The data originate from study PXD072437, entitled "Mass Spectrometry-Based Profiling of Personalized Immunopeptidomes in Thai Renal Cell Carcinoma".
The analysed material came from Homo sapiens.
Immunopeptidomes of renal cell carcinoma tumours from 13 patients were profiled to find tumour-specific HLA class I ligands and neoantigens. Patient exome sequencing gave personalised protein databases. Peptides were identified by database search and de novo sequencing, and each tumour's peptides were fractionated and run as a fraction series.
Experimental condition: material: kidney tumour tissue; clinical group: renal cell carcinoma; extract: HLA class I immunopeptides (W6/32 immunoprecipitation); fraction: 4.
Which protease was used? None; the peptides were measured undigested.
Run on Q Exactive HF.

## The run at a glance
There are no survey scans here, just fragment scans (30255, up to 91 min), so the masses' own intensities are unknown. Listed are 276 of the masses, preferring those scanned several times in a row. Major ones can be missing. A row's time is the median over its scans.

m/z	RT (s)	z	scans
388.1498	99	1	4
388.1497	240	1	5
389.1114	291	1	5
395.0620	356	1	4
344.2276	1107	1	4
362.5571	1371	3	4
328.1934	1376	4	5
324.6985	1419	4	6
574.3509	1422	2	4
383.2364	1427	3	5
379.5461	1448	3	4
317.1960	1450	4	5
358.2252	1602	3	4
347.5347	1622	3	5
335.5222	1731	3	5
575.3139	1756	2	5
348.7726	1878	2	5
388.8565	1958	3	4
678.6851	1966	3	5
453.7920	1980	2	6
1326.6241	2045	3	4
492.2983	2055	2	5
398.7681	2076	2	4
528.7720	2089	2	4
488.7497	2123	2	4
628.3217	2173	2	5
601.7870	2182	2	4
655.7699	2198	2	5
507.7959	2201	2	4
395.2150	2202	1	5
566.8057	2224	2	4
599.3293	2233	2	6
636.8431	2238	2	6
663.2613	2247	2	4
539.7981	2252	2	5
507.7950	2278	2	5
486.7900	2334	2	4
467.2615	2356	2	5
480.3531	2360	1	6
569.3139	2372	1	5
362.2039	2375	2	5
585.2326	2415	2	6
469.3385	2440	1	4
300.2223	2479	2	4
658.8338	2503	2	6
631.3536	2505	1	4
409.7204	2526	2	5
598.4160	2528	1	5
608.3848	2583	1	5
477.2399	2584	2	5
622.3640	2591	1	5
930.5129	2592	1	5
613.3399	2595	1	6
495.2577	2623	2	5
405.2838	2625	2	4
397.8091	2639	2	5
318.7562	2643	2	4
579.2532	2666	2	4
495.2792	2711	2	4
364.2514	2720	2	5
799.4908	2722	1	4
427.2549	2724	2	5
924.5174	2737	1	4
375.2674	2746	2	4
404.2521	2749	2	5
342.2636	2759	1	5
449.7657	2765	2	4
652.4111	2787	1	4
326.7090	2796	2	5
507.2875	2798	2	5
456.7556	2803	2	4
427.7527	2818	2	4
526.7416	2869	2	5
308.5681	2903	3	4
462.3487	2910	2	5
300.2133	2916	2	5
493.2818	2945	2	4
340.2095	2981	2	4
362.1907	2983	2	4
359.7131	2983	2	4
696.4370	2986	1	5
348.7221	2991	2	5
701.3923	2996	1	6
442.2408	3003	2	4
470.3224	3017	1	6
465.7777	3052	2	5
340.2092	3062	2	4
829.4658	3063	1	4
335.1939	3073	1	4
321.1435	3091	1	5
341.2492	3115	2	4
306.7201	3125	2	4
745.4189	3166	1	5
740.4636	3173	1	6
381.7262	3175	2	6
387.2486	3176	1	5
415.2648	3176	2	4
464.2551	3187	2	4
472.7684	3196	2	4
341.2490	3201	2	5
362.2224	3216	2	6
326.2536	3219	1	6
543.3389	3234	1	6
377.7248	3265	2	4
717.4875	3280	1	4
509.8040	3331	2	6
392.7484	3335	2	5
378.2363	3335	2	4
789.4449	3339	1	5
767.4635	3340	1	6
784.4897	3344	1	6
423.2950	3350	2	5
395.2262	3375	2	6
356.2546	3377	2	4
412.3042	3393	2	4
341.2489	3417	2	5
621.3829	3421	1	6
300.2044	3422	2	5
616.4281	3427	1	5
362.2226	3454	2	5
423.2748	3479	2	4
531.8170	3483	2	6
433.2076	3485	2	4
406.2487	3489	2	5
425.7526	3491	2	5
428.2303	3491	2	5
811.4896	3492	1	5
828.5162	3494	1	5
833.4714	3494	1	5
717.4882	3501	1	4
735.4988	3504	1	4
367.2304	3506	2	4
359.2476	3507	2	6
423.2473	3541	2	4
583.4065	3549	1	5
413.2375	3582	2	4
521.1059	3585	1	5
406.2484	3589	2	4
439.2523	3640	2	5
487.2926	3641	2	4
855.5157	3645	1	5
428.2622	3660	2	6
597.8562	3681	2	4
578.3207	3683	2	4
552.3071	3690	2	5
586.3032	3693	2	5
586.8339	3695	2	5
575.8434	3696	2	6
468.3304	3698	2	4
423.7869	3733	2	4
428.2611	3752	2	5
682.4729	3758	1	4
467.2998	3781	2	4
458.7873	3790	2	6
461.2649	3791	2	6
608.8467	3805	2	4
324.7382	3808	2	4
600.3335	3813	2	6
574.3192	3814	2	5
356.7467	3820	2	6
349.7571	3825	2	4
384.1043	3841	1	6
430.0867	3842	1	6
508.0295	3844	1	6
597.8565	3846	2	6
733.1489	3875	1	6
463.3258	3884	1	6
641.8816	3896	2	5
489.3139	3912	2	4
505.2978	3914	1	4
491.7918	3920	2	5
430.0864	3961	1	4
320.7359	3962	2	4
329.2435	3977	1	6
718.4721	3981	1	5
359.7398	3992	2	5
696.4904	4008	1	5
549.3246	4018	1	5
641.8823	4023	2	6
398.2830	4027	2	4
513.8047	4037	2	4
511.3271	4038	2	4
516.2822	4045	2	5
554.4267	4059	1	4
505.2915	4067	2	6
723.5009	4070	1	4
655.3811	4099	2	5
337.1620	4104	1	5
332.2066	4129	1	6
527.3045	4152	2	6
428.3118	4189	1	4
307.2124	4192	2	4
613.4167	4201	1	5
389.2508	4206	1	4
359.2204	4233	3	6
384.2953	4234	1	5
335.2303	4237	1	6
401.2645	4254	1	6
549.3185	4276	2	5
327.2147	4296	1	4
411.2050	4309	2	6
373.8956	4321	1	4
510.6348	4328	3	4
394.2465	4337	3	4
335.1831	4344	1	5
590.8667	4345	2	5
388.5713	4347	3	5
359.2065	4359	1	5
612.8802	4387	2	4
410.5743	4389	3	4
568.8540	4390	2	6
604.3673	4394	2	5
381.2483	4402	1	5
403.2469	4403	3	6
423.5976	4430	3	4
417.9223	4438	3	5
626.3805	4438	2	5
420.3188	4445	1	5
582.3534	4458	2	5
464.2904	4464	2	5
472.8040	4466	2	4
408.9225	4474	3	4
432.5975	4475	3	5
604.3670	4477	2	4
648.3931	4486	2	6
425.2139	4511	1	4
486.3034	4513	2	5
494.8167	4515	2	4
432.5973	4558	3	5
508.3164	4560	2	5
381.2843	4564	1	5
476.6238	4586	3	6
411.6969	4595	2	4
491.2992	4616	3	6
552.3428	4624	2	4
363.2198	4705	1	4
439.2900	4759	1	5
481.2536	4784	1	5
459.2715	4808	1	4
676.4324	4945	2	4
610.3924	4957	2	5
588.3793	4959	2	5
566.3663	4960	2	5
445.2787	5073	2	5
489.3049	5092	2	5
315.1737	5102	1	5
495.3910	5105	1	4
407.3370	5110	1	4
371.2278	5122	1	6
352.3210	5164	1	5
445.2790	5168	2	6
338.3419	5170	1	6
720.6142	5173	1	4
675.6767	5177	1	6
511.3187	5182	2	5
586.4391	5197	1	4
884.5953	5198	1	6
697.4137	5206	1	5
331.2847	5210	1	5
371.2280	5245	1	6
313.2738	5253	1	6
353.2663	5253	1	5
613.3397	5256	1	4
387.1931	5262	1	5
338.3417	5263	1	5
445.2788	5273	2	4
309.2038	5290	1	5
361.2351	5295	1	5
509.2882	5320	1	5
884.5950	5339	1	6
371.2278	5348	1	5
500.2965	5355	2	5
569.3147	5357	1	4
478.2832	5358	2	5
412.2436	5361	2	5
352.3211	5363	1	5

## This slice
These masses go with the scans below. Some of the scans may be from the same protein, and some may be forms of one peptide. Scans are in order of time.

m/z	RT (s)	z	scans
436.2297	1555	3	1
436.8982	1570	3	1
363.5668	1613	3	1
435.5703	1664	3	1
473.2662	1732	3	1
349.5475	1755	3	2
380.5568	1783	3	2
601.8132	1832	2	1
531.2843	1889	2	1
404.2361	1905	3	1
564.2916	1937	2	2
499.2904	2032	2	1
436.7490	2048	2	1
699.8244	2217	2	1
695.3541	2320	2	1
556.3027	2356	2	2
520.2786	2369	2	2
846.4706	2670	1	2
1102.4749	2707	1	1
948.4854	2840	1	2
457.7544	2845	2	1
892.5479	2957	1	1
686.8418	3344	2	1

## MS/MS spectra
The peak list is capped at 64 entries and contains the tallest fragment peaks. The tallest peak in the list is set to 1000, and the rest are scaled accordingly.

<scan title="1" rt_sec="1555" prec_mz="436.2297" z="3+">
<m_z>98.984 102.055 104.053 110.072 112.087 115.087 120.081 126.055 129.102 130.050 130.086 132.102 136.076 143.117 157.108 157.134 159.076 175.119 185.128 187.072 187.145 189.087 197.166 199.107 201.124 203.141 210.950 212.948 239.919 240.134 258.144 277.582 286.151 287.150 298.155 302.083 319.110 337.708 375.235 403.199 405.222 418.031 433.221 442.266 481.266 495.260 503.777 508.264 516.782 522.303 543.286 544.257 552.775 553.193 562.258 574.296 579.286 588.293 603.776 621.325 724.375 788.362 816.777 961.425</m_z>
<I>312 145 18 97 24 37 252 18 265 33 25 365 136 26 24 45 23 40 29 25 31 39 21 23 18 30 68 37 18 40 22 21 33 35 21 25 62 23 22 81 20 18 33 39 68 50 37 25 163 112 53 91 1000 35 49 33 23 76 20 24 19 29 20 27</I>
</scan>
Interpretation: REFESRLADAL, probability 0.99
Labelled peaks:
ion	m/z
y1	132.102
y2	203.141
b2	286.151
b3	433.221
b4	562.258
b6²⁺	403.199
b8²⁺	495.260
b9²⁺	552.775
b10²⁺	588.293
y2-H2O	185.128
b4-H2O	544.257
b6-NH3	788.362
b10-H2O²⁺	579.286
a3	405.222
AD-CO internal	159.076
AD internal	187.072
imm. E	102.055
imm. R-NH3	112.087
imm. F	120.081

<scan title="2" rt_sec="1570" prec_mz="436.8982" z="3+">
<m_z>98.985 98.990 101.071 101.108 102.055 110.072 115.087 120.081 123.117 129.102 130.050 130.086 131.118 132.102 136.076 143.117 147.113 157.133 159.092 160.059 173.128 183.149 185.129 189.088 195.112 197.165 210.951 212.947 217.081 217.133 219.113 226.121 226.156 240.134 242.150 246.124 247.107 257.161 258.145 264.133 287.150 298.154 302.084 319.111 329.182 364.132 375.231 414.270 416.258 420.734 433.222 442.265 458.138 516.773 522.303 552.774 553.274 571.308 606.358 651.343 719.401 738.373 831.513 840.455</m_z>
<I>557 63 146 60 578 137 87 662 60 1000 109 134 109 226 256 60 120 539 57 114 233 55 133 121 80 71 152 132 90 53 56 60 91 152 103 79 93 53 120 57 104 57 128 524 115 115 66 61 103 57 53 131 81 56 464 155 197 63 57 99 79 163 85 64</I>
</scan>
Interpretation: KEALESEFRSL, probability 0.99
Labelled peaks:
ion	m/z
y1	132.102
y3	375.231
y4	522.303
y5	651.343
y6	738.373
b2	258.145
b3	329.182
b4	442.265
b5	571.308
b2-H2O	240.134
a1	101.108
a4	414.270
EFR internal	433.222
imm. E	102.055
imm. F	120.081

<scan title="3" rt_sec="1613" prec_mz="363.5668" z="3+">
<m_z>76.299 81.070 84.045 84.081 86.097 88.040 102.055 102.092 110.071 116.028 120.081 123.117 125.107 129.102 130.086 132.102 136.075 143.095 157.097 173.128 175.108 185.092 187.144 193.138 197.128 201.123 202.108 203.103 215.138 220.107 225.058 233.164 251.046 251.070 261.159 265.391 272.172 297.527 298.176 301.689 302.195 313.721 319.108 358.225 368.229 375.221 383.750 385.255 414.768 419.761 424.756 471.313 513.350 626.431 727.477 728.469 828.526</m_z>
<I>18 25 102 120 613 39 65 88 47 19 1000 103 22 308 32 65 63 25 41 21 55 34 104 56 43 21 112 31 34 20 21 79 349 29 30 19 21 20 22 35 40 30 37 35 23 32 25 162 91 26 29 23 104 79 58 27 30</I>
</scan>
Interpretation: FLTTLKPRL, probability 0.99
Labelled peaks:
ion	m/z
y1	132.102
y3	385.255
y4	513.350
y5	626.431
y5²⁺	313.721
y6	727.477
y7	828.526
y7²⁺	414.768
y8²⁺	471.313
b2	261.159
y3-NH3	368.229
a2	233.164
TT-CO internal	175.108
TT-H2O internal	185.092
LT-CO internal	187.144
LT-H2O internal	197.128
TT internal	203.103
LT internal	215.138
imm. K-NH3	84.081
imm. L/I	86.097
imm. F	120.081

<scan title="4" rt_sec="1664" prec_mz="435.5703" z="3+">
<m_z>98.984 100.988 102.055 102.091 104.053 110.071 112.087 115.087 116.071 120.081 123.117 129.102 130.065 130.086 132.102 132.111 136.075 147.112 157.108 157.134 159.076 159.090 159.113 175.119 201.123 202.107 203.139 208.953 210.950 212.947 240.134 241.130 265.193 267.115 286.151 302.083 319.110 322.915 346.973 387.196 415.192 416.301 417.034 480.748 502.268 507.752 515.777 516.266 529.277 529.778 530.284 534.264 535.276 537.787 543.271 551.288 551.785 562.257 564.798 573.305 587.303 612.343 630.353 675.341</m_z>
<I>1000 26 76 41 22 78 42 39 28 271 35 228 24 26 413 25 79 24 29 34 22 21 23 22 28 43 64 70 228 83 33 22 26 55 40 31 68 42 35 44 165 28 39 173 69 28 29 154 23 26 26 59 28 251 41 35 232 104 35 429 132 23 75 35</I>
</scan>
Interpretation: REEFLERAAAL, probability 0.99
Labelled peaks:
ion	m/z
y1	132.102
y2	203.139
y6	630.353
b2	286.151
b3	415.192
b4	562.257
b5	675.341
b7²⁺	480.748
b8²⁺	516.266
b9²⁺	551.785
b10²⁺	587.303
y6-H2O	612.343
b8-NH3²⁺	507.752
b9-NH3²⁺	543.271
a3	387.196
a4	534.264
imm. E	102.055
imm. R-NH3	112.087
imm. F	120.081

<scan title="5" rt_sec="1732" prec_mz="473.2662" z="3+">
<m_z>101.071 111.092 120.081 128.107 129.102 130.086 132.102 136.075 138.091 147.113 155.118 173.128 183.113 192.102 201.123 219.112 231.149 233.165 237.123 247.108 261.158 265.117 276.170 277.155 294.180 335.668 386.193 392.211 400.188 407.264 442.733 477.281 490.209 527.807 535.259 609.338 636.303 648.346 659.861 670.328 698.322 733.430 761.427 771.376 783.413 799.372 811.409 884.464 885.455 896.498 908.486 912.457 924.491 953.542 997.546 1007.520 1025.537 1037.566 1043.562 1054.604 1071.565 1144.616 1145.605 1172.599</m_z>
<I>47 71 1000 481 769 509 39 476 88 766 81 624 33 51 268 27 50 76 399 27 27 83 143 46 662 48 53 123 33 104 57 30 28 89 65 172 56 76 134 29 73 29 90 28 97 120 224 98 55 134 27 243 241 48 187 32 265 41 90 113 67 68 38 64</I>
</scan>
Interpretation: VTYTNRYIIFK, probability 0.99
Labelled peaks:
ion	m/z
y1	147.113
y2	294.180
y3	407.264
y7²⁺	477.281
y8	1054.604
y8²⁺	527.807
y9²⁺	609.338
y10²⁺	659.861
b2	201.123
y1-H2O	129.102
y1-NH3	130.086
y2-H2O	276.170
y2-NH3	277.155
y8-NH3	1037.566
b2-H2O	183.113
a2	173.128
IF-CO internal	233.165
TY-CO internal	237.123
TY-H2O internal	247.108
IF internal	261.158
TY internal	265.117
YTNR internal	535.259
imm. F	120.081
imm. Y	136.075

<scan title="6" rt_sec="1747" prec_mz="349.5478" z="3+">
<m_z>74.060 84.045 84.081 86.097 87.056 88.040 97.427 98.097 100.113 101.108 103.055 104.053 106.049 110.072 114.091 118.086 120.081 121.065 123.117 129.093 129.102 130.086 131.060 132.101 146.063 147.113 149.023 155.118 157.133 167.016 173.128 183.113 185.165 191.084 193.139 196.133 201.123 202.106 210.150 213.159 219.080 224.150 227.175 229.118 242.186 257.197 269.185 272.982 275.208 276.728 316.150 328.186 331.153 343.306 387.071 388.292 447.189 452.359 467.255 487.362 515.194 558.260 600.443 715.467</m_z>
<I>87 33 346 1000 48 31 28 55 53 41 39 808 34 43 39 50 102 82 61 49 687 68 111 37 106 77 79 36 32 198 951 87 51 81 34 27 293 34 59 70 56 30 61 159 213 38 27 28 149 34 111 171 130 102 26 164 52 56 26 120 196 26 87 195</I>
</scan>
Interpretation: MSLDIVLKK, probability 0.99
Labelled peaks:
ion	m/z
y1	147.113
y1²⁺	74.060
y2	275.208
y3	388.292
y4	487.362
y5	600.443
y6	715.467
b2	219.080
b4	447.189
y1-H2O	129.102
y1-NH3	130.086
y2-H2O	257.197
a2	191.084
SLD internal	316.150
DIV internal	328.186
imm. K-NH3	84.081
imm. L/I	86.097
imm. D	88.040
imm. K	101.108
imm. M	104.053

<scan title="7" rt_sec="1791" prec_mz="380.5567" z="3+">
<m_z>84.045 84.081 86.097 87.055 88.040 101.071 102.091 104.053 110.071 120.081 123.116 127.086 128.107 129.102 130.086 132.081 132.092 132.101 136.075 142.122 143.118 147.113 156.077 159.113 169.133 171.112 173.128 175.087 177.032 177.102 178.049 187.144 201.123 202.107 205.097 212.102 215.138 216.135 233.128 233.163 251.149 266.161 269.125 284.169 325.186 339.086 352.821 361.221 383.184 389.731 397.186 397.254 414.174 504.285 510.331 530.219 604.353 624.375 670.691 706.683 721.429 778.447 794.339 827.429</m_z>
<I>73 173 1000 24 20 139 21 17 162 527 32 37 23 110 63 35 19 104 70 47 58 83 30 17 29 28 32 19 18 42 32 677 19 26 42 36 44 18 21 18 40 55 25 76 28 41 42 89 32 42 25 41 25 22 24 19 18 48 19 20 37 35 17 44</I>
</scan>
Interpretation: TIFGPNLLHK, probability 0.99
Labelled peaks:
ion	m/z
y1	147.113
y2	284.169
y3	397.254
y4	510.331
y5	624.375
y6	721.429
y6²⁺	361.221
y7	778.447
y7²⁺	389.731
b2	215.138
y1-H2O	129.102
y1-NH3	130.086
y2-H2O	266.161
a2	187.144
FG-CO internal	177.102
FG internal	205.097
PN internal	212.102
LH internal	251.149
GPN internal	269.125
PNL internal	325.186
imm. K-NH3	84.081
imm. L/I	86.097
imm. N	87.055
imm. H	110.071
imm. F	120.081

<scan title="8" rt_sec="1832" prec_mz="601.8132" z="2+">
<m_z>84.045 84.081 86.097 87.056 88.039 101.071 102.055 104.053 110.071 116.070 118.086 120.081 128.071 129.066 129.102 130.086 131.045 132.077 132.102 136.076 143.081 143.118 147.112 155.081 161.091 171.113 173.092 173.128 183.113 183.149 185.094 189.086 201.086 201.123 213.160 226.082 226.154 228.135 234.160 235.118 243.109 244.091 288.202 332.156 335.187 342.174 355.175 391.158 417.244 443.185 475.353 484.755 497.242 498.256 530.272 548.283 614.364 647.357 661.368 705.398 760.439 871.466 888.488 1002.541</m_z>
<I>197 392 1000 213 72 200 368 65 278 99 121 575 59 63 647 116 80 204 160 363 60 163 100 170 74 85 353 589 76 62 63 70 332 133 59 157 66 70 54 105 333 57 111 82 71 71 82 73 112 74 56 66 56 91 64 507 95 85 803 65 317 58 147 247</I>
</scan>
Interpretation: AENQVLMERL, probability 0.99
Labelled peaks:
ion	m/z
y1	132.102
y2	288.202
y3	417.244
y4	548.283
y5	661.368
y6	760.439
y7	888.488
y8	1002.541
b2	201.086
b4	443.185
y4-H2O	530.272
y7-NH3	871.466
a2	173.092
NQV internal	342.174
imm. E-H2O	84.045
imm. L/I	86.097
imm. N	87.056
imm. Q	101.071
imm. E	102.055
imm. M	104.053

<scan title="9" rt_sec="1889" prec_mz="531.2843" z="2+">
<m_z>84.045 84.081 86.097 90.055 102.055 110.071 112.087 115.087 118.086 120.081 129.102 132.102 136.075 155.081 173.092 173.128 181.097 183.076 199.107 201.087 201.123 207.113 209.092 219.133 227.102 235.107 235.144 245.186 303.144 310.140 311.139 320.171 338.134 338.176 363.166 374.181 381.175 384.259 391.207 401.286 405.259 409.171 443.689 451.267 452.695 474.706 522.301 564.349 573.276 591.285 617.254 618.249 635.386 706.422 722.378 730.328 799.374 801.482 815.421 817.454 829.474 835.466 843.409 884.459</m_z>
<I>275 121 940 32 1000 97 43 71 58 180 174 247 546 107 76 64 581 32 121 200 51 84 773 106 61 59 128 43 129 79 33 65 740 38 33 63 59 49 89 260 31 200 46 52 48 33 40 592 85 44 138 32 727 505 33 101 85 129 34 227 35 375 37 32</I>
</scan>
Interpretation: EPEAAYRLI, probability 0.99
Labelled peaks:
ion	m/z
y1	132.102
y2	245.186
y3	401.286
y4	564.349
y5	635.386
y6	706.422
y7	835.466
b2	227.102
y3-NH3	384.259
y7-H2O	817.454
b2-H2O	209.092
b3-H2O	338.134
b4-H2O	409.171
b7-H2O	799.374
a1	102.055
a2	199.107
EA-CO internal	173.092
EA-H2O internal	183.076
EA internal	201.087
AY-CO internal	207.113
AY internal	235.107
YR internal	320.171
AYR internal	391.207
imm. E-H2O	84.045
imm. L/I	86.097
imm. R-NH3	112.087
imm. Y	136.075

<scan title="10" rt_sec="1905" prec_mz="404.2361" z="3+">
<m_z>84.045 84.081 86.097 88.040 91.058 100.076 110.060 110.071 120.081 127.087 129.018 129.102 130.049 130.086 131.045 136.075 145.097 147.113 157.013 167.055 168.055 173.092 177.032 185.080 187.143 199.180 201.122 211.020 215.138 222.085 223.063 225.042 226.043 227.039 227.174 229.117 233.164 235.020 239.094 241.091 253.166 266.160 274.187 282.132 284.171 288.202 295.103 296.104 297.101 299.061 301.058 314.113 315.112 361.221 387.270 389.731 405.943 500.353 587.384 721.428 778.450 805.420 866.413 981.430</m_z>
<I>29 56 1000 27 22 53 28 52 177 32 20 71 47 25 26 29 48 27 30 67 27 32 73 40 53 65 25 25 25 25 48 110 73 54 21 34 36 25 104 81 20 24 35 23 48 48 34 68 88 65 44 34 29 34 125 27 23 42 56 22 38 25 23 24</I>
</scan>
Against scan 7, the neutral mass is about 71.04 Da heavier. Shared peaks include scan 7's y1, y2, y6, y6²⁺, y7 and y7²⁺.
Interpretation: ATIFGPNLLHK, probability 0.98
Labelled peaks:
ion	m/z
y1	147.113
y2	284.171
y6	721.428
y6²⁺	361.221
y7	778.450
y7²⁺	389.731
b2	173.092
y1-H2O	129.102
y1-NH3	130.086
y2-H2O	266.160
a2	145.097
imm. K-NH3	84.081
imm. L/I	86.097
imm. H	110.071
imm. F	120.081

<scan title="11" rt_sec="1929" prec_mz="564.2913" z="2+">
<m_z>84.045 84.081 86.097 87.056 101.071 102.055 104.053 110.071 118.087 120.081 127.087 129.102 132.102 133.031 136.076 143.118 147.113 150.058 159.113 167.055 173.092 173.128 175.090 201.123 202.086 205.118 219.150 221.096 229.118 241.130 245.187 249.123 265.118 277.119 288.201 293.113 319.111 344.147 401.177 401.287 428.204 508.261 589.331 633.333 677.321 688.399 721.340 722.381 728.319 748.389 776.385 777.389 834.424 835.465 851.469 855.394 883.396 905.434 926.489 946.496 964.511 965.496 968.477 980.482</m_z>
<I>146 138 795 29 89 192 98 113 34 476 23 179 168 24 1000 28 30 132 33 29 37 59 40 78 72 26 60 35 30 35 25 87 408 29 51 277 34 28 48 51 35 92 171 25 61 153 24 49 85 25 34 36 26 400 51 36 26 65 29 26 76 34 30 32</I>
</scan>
Interpretation: YEFVTREAL, probability 0.99
Labelled peaks:
ion	m/z
y1	132.102
y5	589.331
y6	688.399
y7	835.465
y8	964.511
b2	293.113
y8-H2O	946.496
a2	265.118
VT-CO internal	173.128
VT internal	201.123
EF-CO internal	249.123
EF internal	277.119
imm. E-H2O	84.045
imm. L/I	86.097
imm. E	102.055
imm. F	120.081
imm. Y	136.076

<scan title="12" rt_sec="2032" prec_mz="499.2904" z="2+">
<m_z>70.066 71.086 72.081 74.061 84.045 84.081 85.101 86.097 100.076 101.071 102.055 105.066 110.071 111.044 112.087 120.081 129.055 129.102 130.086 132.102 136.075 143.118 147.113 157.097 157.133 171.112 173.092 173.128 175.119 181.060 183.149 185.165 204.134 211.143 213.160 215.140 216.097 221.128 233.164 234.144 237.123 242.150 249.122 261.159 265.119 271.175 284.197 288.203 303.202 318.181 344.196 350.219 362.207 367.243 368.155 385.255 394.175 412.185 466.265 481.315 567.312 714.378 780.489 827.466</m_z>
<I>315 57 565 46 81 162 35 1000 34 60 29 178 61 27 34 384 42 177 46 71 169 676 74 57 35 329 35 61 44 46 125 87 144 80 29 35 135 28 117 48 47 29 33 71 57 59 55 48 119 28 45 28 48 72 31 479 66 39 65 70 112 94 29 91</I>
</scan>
Interpretation: AVLFTYVGK, probability 0.99
Labelled peaks:
ion	m/z
y1	147.113
y2	204.134
y3	303.202
y4	466.265
y5	567.312
y6	714.378
y7	827.466
b2	171.112
b3	284.197
y1-H2O	129.102
y1-NH3	130.086
a2	143.118
VG internal	157.097
VL-CO internal	185.165
VL internal	213.160
FT-CO internal	221.128
LF-CO internal	233.164
TY-CO internal	237.123
FT internal	249.122
LF internal	261.159
TY internal	265.119
LFT-H2O internal	344.196
LFT internal	362.207
FTY-H2O internal	394.175
FTY internal	412.185
imm. V	72.081
imm. T	74.061
imm. K-NH3	84.081
imm. L/I	86.097
imm. F	120.081
imm. Y	136.075

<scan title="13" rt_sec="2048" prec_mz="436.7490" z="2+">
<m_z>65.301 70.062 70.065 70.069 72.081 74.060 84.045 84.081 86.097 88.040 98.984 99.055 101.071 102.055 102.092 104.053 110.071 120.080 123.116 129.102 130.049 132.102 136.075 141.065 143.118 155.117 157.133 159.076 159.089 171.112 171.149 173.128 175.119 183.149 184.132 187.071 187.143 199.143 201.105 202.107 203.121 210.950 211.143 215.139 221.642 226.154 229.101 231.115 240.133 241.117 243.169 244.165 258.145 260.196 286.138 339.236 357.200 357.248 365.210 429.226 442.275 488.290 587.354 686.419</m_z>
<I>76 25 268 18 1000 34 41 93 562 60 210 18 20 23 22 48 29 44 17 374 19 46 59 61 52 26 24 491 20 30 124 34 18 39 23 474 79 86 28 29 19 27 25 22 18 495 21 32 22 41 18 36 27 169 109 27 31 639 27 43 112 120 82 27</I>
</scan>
Interpretation: DAVVMPKI, probability 0.99
Labelled peaks:
ion	m/z
y1	132.102
y2	260.196
y3	357.248
y4	488.290
y5	587.354
y6	686.419
b2	187.071
b3	286.138
y2-NH3	243.169
y3-H2O	339.236
a1	88.040
a2	159.076
a3	258.145
AV-CO internal	143.118
AV internal	171.112
VV-CO internal	171.149
VV internal	199.143
MP-CO internal	201.105
VM-CO internal	203.121
PK internal	226.154
MP internal	229.101
VM internal	231.115
imm. P	70.065
imm. V	72.081
imm. K-NH3	84.081
imm. L/I	86.097
imm. M	104.053

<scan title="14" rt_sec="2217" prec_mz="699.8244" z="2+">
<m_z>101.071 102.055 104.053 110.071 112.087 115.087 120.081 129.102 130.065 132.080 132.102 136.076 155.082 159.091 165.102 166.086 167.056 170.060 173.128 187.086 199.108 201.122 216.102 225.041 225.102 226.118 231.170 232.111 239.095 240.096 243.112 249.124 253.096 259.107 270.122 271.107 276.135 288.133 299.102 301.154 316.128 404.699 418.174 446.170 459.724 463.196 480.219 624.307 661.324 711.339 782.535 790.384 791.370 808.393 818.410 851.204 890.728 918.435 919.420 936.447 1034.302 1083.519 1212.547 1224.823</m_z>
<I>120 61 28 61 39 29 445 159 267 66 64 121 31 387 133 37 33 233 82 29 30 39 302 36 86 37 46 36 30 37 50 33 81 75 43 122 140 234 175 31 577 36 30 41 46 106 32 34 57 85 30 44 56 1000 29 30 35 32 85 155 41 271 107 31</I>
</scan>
Interpretation: WEFQPSNRTSF, probability 0.99
Labelled peaks:
ion	m/z
y1	166.086
y5	624.307
y6	711.339
y7	808.393
y7²⁺	404.699
y8	936.447
y9	1083.519
b2	316.128
b3	463.196
y7-H2O	790.384
y7-NH3	791.370
y8-H2O	918.435
y8-NH3	919.420
y8-H2O²⁺	459.724
a2	288.133
QP internal	226.118
FQ internal	276.135
imm. Q	101.071
imm. E	102.055
imm. R-NH3	112.087
imm. F	120.081
imm. W	159.091

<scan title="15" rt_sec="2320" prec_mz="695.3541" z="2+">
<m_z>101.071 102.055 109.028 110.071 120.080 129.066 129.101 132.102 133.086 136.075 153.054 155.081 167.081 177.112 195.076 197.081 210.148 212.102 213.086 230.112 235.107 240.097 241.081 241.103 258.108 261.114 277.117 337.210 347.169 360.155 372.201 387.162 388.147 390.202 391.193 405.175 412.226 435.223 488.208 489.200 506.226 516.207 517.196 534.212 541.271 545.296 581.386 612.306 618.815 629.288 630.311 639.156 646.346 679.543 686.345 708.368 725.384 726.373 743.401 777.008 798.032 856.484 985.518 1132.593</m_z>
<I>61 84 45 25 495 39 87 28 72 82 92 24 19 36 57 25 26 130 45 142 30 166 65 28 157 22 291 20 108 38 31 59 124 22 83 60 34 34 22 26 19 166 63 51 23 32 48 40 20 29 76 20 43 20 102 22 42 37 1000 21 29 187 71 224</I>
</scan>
Interpretation: QEFEIPTGREAL, probability 0.99
Labelled peaks:
ion	m/z
y1	132.102
y5	545.296
y6	646.346
y7	743.401
y7²⁺	372.201
y8	856.484
y9	985.518
y10	1132.593
b2	258.108
b3	405.175
b4	534.212
y7-H2O	725.384
y7-NH3	726.373
b2-H2O	240.097
b2-NH3	241.081
b3-H2O	387.162
b3-NH3	388.147
b4-H2O	516.207
b4-NH3	517.196
b5-H2O	629.288
a1	101.071
a2	230.112
precursor-H2O²⁺	686.345
EF internal	277.117
FEI internal	390.202
PTGR internal	412.226
PTGRE internal	541.271
PTGREA internal	612.306
imm. E	102.055
imm. F	120.080

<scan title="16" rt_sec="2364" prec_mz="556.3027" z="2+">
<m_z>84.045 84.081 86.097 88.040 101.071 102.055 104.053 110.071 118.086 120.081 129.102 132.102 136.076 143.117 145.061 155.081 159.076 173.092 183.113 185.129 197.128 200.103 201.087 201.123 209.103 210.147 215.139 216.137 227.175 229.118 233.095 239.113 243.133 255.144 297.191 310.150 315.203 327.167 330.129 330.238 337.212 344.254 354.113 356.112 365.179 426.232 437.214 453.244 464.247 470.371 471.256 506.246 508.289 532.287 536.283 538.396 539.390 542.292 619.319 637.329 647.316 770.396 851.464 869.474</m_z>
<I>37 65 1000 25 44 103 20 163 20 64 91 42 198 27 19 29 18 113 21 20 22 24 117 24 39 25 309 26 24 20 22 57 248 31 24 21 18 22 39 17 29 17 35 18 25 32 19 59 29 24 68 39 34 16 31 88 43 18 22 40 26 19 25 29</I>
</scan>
Interpretation: IEVDLAHTTL, probability 0.99
Labelled peaks:
ion	m/z
y1	132.102
y4	471.256
y5	542.292
y7	770.396
y8	869.474
b2	243.133
y4-H2O	453.244
y8-H2O	851.464
y8-H2O²⁺	426.232
a2	215.139
LA internal	185.129
EV-CO internal	201.123
AH internal	209.103
EV internal	229.118
HT internal	239.113
AHT internal	310.150
DLAH internal	437.214
imm. E-H2O	84.045
imm. L/I	86.097
imm. D	88.040
imm. E	102.055
imm. H	110.071

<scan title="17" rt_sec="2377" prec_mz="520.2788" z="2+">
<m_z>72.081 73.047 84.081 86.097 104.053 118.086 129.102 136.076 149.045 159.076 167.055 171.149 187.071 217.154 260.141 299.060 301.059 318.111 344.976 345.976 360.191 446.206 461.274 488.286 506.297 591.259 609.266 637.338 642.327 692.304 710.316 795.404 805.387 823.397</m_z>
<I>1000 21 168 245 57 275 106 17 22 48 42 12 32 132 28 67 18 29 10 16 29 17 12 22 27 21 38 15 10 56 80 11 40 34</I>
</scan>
Interpretation: DAMKYTIVV, probability 0.99
Labelled peaks:
ion	m/z
y1	118.086
y2	217.154
b2	187.071
b3	318.111
b4	446.206
b5	609.266
b6	710.316
b7	823.397
b5-H2O	591.259
b6-H2O	692.304
b7-H2O	805.387
a2	159.076
a7	795.404
MK internal	260.141
KYTI internal	506.297
imm. V	72.081
imm. K-NH3	84.081
imm. L/I	86.097
imm. M	104.053
imm. Y	136.076

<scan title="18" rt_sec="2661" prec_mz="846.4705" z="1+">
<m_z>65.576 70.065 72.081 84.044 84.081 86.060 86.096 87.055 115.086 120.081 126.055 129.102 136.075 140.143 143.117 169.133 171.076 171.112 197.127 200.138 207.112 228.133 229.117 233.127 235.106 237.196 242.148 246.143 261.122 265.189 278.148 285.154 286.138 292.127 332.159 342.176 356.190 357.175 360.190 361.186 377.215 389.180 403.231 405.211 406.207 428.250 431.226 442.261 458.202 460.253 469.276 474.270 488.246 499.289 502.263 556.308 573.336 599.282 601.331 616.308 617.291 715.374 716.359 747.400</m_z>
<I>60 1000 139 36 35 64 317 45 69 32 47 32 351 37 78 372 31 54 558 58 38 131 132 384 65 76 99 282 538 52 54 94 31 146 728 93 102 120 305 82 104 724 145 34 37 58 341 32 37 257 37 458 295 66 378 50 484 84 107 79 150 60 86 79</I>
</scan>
Interpretation: VPYAGINI, probability 0.99
Labelled peaks:
ion	m/z
y2	246.143
y7	747.400
b2	197.127
b3	360.190
b4	431.226
b5	488.246
b6	601.331
b7	715.374
y2-H2O	228.133
a2	169.133
a4	403.231
a5	460.253
a6	573.336
AGI internal	242.148
GIN internal	285.154
YAG internal	292.127
PYA internal	332.159
AGIN internal	356.190
PYAG internal	389.180
YAGI internal	405.211
PYAGI internal	502.263
PYAGIN internal	616.308
imm. P	70.065
imm. V	72.081
imm. L/I	86.096
imm. N	87.055
imm. Y	136.075

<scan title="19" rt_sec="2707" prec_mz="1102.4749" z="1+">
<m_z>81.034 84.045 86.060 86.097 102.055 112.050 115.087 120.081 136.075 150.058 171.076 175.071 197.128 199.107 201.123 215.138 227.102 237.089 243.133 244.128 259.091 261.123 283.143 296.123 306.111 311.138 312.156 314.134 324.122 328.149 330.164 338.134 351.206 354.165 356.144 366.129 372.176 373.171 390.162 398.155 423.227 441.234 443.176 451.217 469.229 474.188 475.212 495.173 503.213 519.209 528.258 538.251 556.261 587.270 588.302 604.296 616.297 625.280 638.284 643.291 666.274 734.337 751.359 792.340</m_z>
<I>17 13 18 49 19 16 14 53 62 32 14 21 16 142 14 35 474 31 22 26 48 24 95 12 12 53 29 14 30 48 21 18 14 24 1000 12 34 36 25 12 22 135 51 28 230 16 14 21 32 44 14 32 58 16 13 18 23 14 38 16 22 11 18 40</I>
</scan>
Interpretation: FYPEEISSM, probability 0.90
Labelled peaks:
ion	m/z
y1	150.058
y2	237.089
y3	324.122
y7	792.340
b2	311.138
b5	666.274
y3-H2O	306.111
a2	283.143
a5	638.284
imm. E-H2O	84.045
imm. L/I	86.097
imm. E	102.055
imm. F	120.081
imm. Y	136.075

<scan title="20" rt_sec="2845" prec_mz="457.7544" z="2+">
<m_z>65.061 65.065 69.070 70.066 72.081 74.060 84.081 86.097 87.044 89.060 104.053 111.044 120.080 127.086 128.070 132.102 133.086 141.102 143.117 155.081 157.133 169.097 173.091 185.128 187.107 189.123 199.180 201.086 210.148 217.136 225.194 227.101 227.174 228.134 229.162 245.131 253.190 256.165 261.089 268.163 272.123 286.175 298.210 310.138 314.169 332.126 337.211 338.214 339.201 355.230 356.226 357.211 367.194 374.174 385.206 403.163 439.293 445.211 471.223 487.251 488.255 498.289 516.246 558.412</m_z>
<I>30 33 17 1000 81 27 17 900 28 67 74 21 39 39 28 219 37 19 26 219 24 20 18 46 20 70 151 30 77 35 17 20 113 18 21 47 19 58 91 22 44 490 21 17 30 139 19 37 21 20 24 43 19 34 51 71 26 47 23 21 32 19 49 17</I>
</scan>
Interpretation: ILMEAAPGL, probability 0.95
Labelled peaks:
ion	m/z
y1	132.102
y2	189.123
y3	286.175
y4	357.211
b2	227.174
y3-H2O	268.163
y4-H2O	339.201
a2	199.180
PG-CO internal	127.086
AP-CO internal	141.102
PG internal	155.081
AP internal	169.097
EA-CO internal	173.091
EA internal	201.086
LM-CO internal	217.136
LM internal	245.131
ME internal	261.089
EAA internal	272.123
MEA internal	332.126
LME internal	374.174
MEAA internal	403.163
LMEA internal	445.211
imm. P	70.066
imm. L/I	86.097
imm. M	104.053

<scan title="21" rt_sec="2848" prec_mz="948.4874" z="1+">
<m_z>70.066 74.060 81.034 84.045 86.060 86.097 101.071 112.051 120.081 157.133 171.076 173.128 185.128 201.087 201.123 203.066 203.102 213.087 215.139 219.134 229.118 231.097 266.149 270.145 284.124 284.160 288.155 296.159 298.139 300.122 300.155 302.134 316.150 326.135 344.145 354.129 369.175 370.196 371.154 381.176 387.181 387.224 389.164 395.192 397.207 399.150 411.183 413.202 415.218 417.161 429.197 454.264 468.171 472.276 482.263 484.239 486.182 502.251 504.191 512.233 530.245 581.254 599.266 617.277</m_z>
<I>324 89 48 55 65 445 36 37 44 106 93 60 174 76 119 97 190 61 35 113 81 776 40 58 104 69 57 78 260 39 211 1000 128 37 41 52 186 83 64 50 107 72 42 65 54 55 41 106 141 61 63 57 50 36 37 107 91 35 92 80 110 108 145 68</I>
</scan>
Interpretation: TEALDSISL, probability 0.99
Labelled peaks:
ion	m/z
y2	219.134
b2	231.097
b3	302.134
b4	415.218
b5	530.245
b6	617.277
y2-H2O	201.123
b4-H2O	397.207
b5-H2O	512.233
b6-H2O	599.266
a1	74.060
a2	203.102
a4	387.224
a5	502.251
AL-CO internal	157.133
AL internal	185.128
EA internal	201.087
DS internal	203.066
LD internal	229.118
SIS-H2O internal	270.145
SIS internal	288.155
LDS-H2O internal	298.139
ALD internal	300.155
LDS internal	316.150
EALD internal	429.197
imm. E-H2O	84.045
imm. L/I	86.097

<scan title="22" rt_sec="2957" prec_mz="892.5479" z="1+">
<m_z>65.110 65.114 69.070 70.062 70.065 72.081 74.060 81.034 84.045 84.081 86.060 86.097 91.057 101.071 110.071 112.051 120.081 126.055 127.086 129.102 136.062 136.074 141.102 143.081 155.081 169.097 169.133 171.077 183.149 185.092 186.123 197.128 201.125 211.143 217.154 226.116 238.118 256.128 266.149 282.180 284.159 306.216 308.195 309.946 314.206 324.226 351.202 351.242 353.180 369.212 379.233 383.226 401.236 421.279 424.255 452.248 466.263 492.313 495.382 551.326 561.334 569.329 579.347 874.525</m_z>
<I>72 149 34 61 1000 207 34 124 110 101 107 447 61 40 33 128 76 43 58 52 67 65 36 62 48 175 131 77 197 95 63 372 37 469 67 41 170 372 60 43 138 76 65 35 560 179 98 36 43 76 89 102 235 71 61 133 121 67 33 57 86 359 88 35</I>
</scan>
Interpretation: LPLPASPVV, probability 0.99
Labelled peaks:
ion	m/z
y2	217.154
y3	314.206
y4	401.236
y6	569.329
b2	211.143
b3	324.226
b4	421.279
b5	492.313
b6	579.347
y4-H2O	383.226
b6-H2O	561.334
a2	183.149
PA-CO internal	141.102
PA internal	169.097
PV-CO internal	169.133
SP internal	185.092
PV internal	197.128
PAS-H2O internal	238.118
PAS internal	256.128
SPV-H2O internal	266.149
LPA internal	282.180
SPV internal	284.159
PLP internal	308.195
PASP internal	353.180
LPAS internal	369.212
PLPA internal	379.233
PASPV internal	452.248
PLPAS internal	466.263
imm. P	70.065
imm. V	72.081
imm. L/I	86.097

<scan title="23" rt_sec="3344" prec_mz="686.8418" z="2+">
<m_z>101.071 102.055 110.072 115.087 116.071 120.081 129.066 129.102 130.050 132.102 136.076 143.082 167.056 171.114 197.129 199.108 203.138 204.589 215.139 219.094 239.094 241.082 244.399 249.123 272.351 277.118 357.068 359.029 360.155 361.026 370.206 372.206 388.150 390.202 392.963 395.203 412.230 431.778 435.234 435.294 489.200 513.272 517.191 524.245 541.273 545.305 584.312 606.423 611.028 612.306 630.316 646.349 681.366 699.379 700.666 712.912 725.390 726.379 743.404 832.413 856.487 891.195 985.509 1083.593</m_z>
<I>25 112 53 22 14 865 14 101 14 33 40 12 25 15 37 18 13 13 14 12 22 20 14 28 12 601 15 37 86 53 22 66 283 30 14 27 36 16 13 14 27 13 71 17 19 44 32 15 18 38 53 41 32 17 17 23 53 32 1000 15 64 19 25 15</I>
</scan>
Against scan 15, this peptide measures about 17.02 Da lighter. Shared peaks include that scan's y1, y5, y6, y7, y7²⁺ and y8. Moved by the same mass: that scan's b2 to 241.082, b3 to 388.150, b4 to 517.191.
Interpretation: [-17.0265]-QEFEIPTGREAL, probability 0.99
Labelled peaks:
ion	m/z
y1	132.102
y2	203.138
y5	545.305
y6	646.349
y7	743.404
y7²⁺	372.206
y8	856.487
b2	241.082
b3	388.150
b4	517.191
y7-H2O	725.390
y7-NH3	726.379
a3	360.155
a4	489.200
PT-CO internal	171.114
PT internal	199.108
EF-CO internal	249.123
EF internal	277.118
FEI internal	390.202
PTGR internal	412.230
PTGRE internal	541.273
PTGREA internal	612.306
imm. Q	101.071
imm. E	102.055
imm. F	120.081

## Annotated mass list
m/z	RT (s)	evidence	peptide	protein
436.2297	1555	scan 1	REFESRLADAL	LMNA
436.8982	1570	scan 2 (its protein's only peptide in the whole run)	KEALESEFRSL	EXOC7 (rests on one peptide)
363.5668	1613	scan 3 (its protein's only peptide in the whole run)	FLTTLKPRL	IFI16 (rests on one peptide)
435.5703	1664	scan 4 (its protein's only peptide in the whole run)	REEFLERAAAL	TPGS1 (rests on one peptide)
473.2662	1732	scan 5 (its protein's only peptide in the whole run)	VTYTNRYIIFK	GMCL1 (rests on one peptide)
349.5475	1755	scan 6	MSLDIVLKK	PICK1
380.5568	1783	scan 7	TIFGPNLLHK	ARHGAP6
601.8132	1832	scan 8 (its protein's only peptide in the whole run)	AENQVLMERL	HOOK3 (rests on one peptide)
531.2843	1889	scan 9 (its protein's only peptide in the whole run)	EPEAAYRLI	CSPG4 (rests on one peptide)
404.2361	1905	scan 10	ATIFGPNLLHK	ARHGAP6
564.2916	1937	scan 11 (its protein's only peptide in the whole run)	YEFVTREAL	RLF (rests on one peptide)
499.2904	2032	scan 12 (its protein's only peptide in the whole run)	AVLFTYVGK	FAAH (rests on one peptide)
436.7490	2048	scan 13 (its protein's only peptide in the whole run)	DAVVMPKI	DYNC2I1 (rests on one peptide)
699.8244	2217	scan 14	WEFQPSNRTSF	JAK1
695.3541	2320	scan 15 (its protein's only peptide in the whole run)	QEFEIPTGREAL	ABI3 (rests on one peptide)
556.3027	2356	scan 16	IEVDLAHTTL	PICK1
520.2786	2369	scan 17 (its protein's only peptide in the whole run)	DAMKYTIVV	ATP5F1A (rests on one peptide)
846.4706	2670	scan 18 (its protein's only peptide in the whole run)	VPYAGINI	EIF5B (rests on one peptide)
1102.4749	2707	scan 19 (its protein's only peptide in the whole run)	FYPEEISSM	HSPA1L (or a close relative) (rests on one peptide)
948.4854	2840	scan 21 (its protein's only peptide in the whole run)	TEALDSISL	WDR81 (rests on one peptide)
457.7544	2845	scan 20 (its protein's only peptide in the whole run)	ILMEAAPGL	ALG12 (rests on one peptide)
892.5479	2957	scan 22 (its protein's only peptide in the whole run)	LPLPASPVV	PHC3 (rests on one peptide)
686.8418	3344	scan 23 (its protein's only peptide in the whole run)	[-17.0265]-QEFEIPTGREAL	ABI3 (rests on one peptide)

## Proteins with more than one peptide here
- Scans 6 and 16: 2 peptides of PRKCA-binding protein (PICK1, Q9NRD5). These scans cover residues 112-120 and 360-369 of its 415 residues.
- Scans 7 and 10: 2 peptides of Rho GTPase-activating protein 6 (ARHGAP6, O43182). These scans cover residues 555-565 of its 974 residues.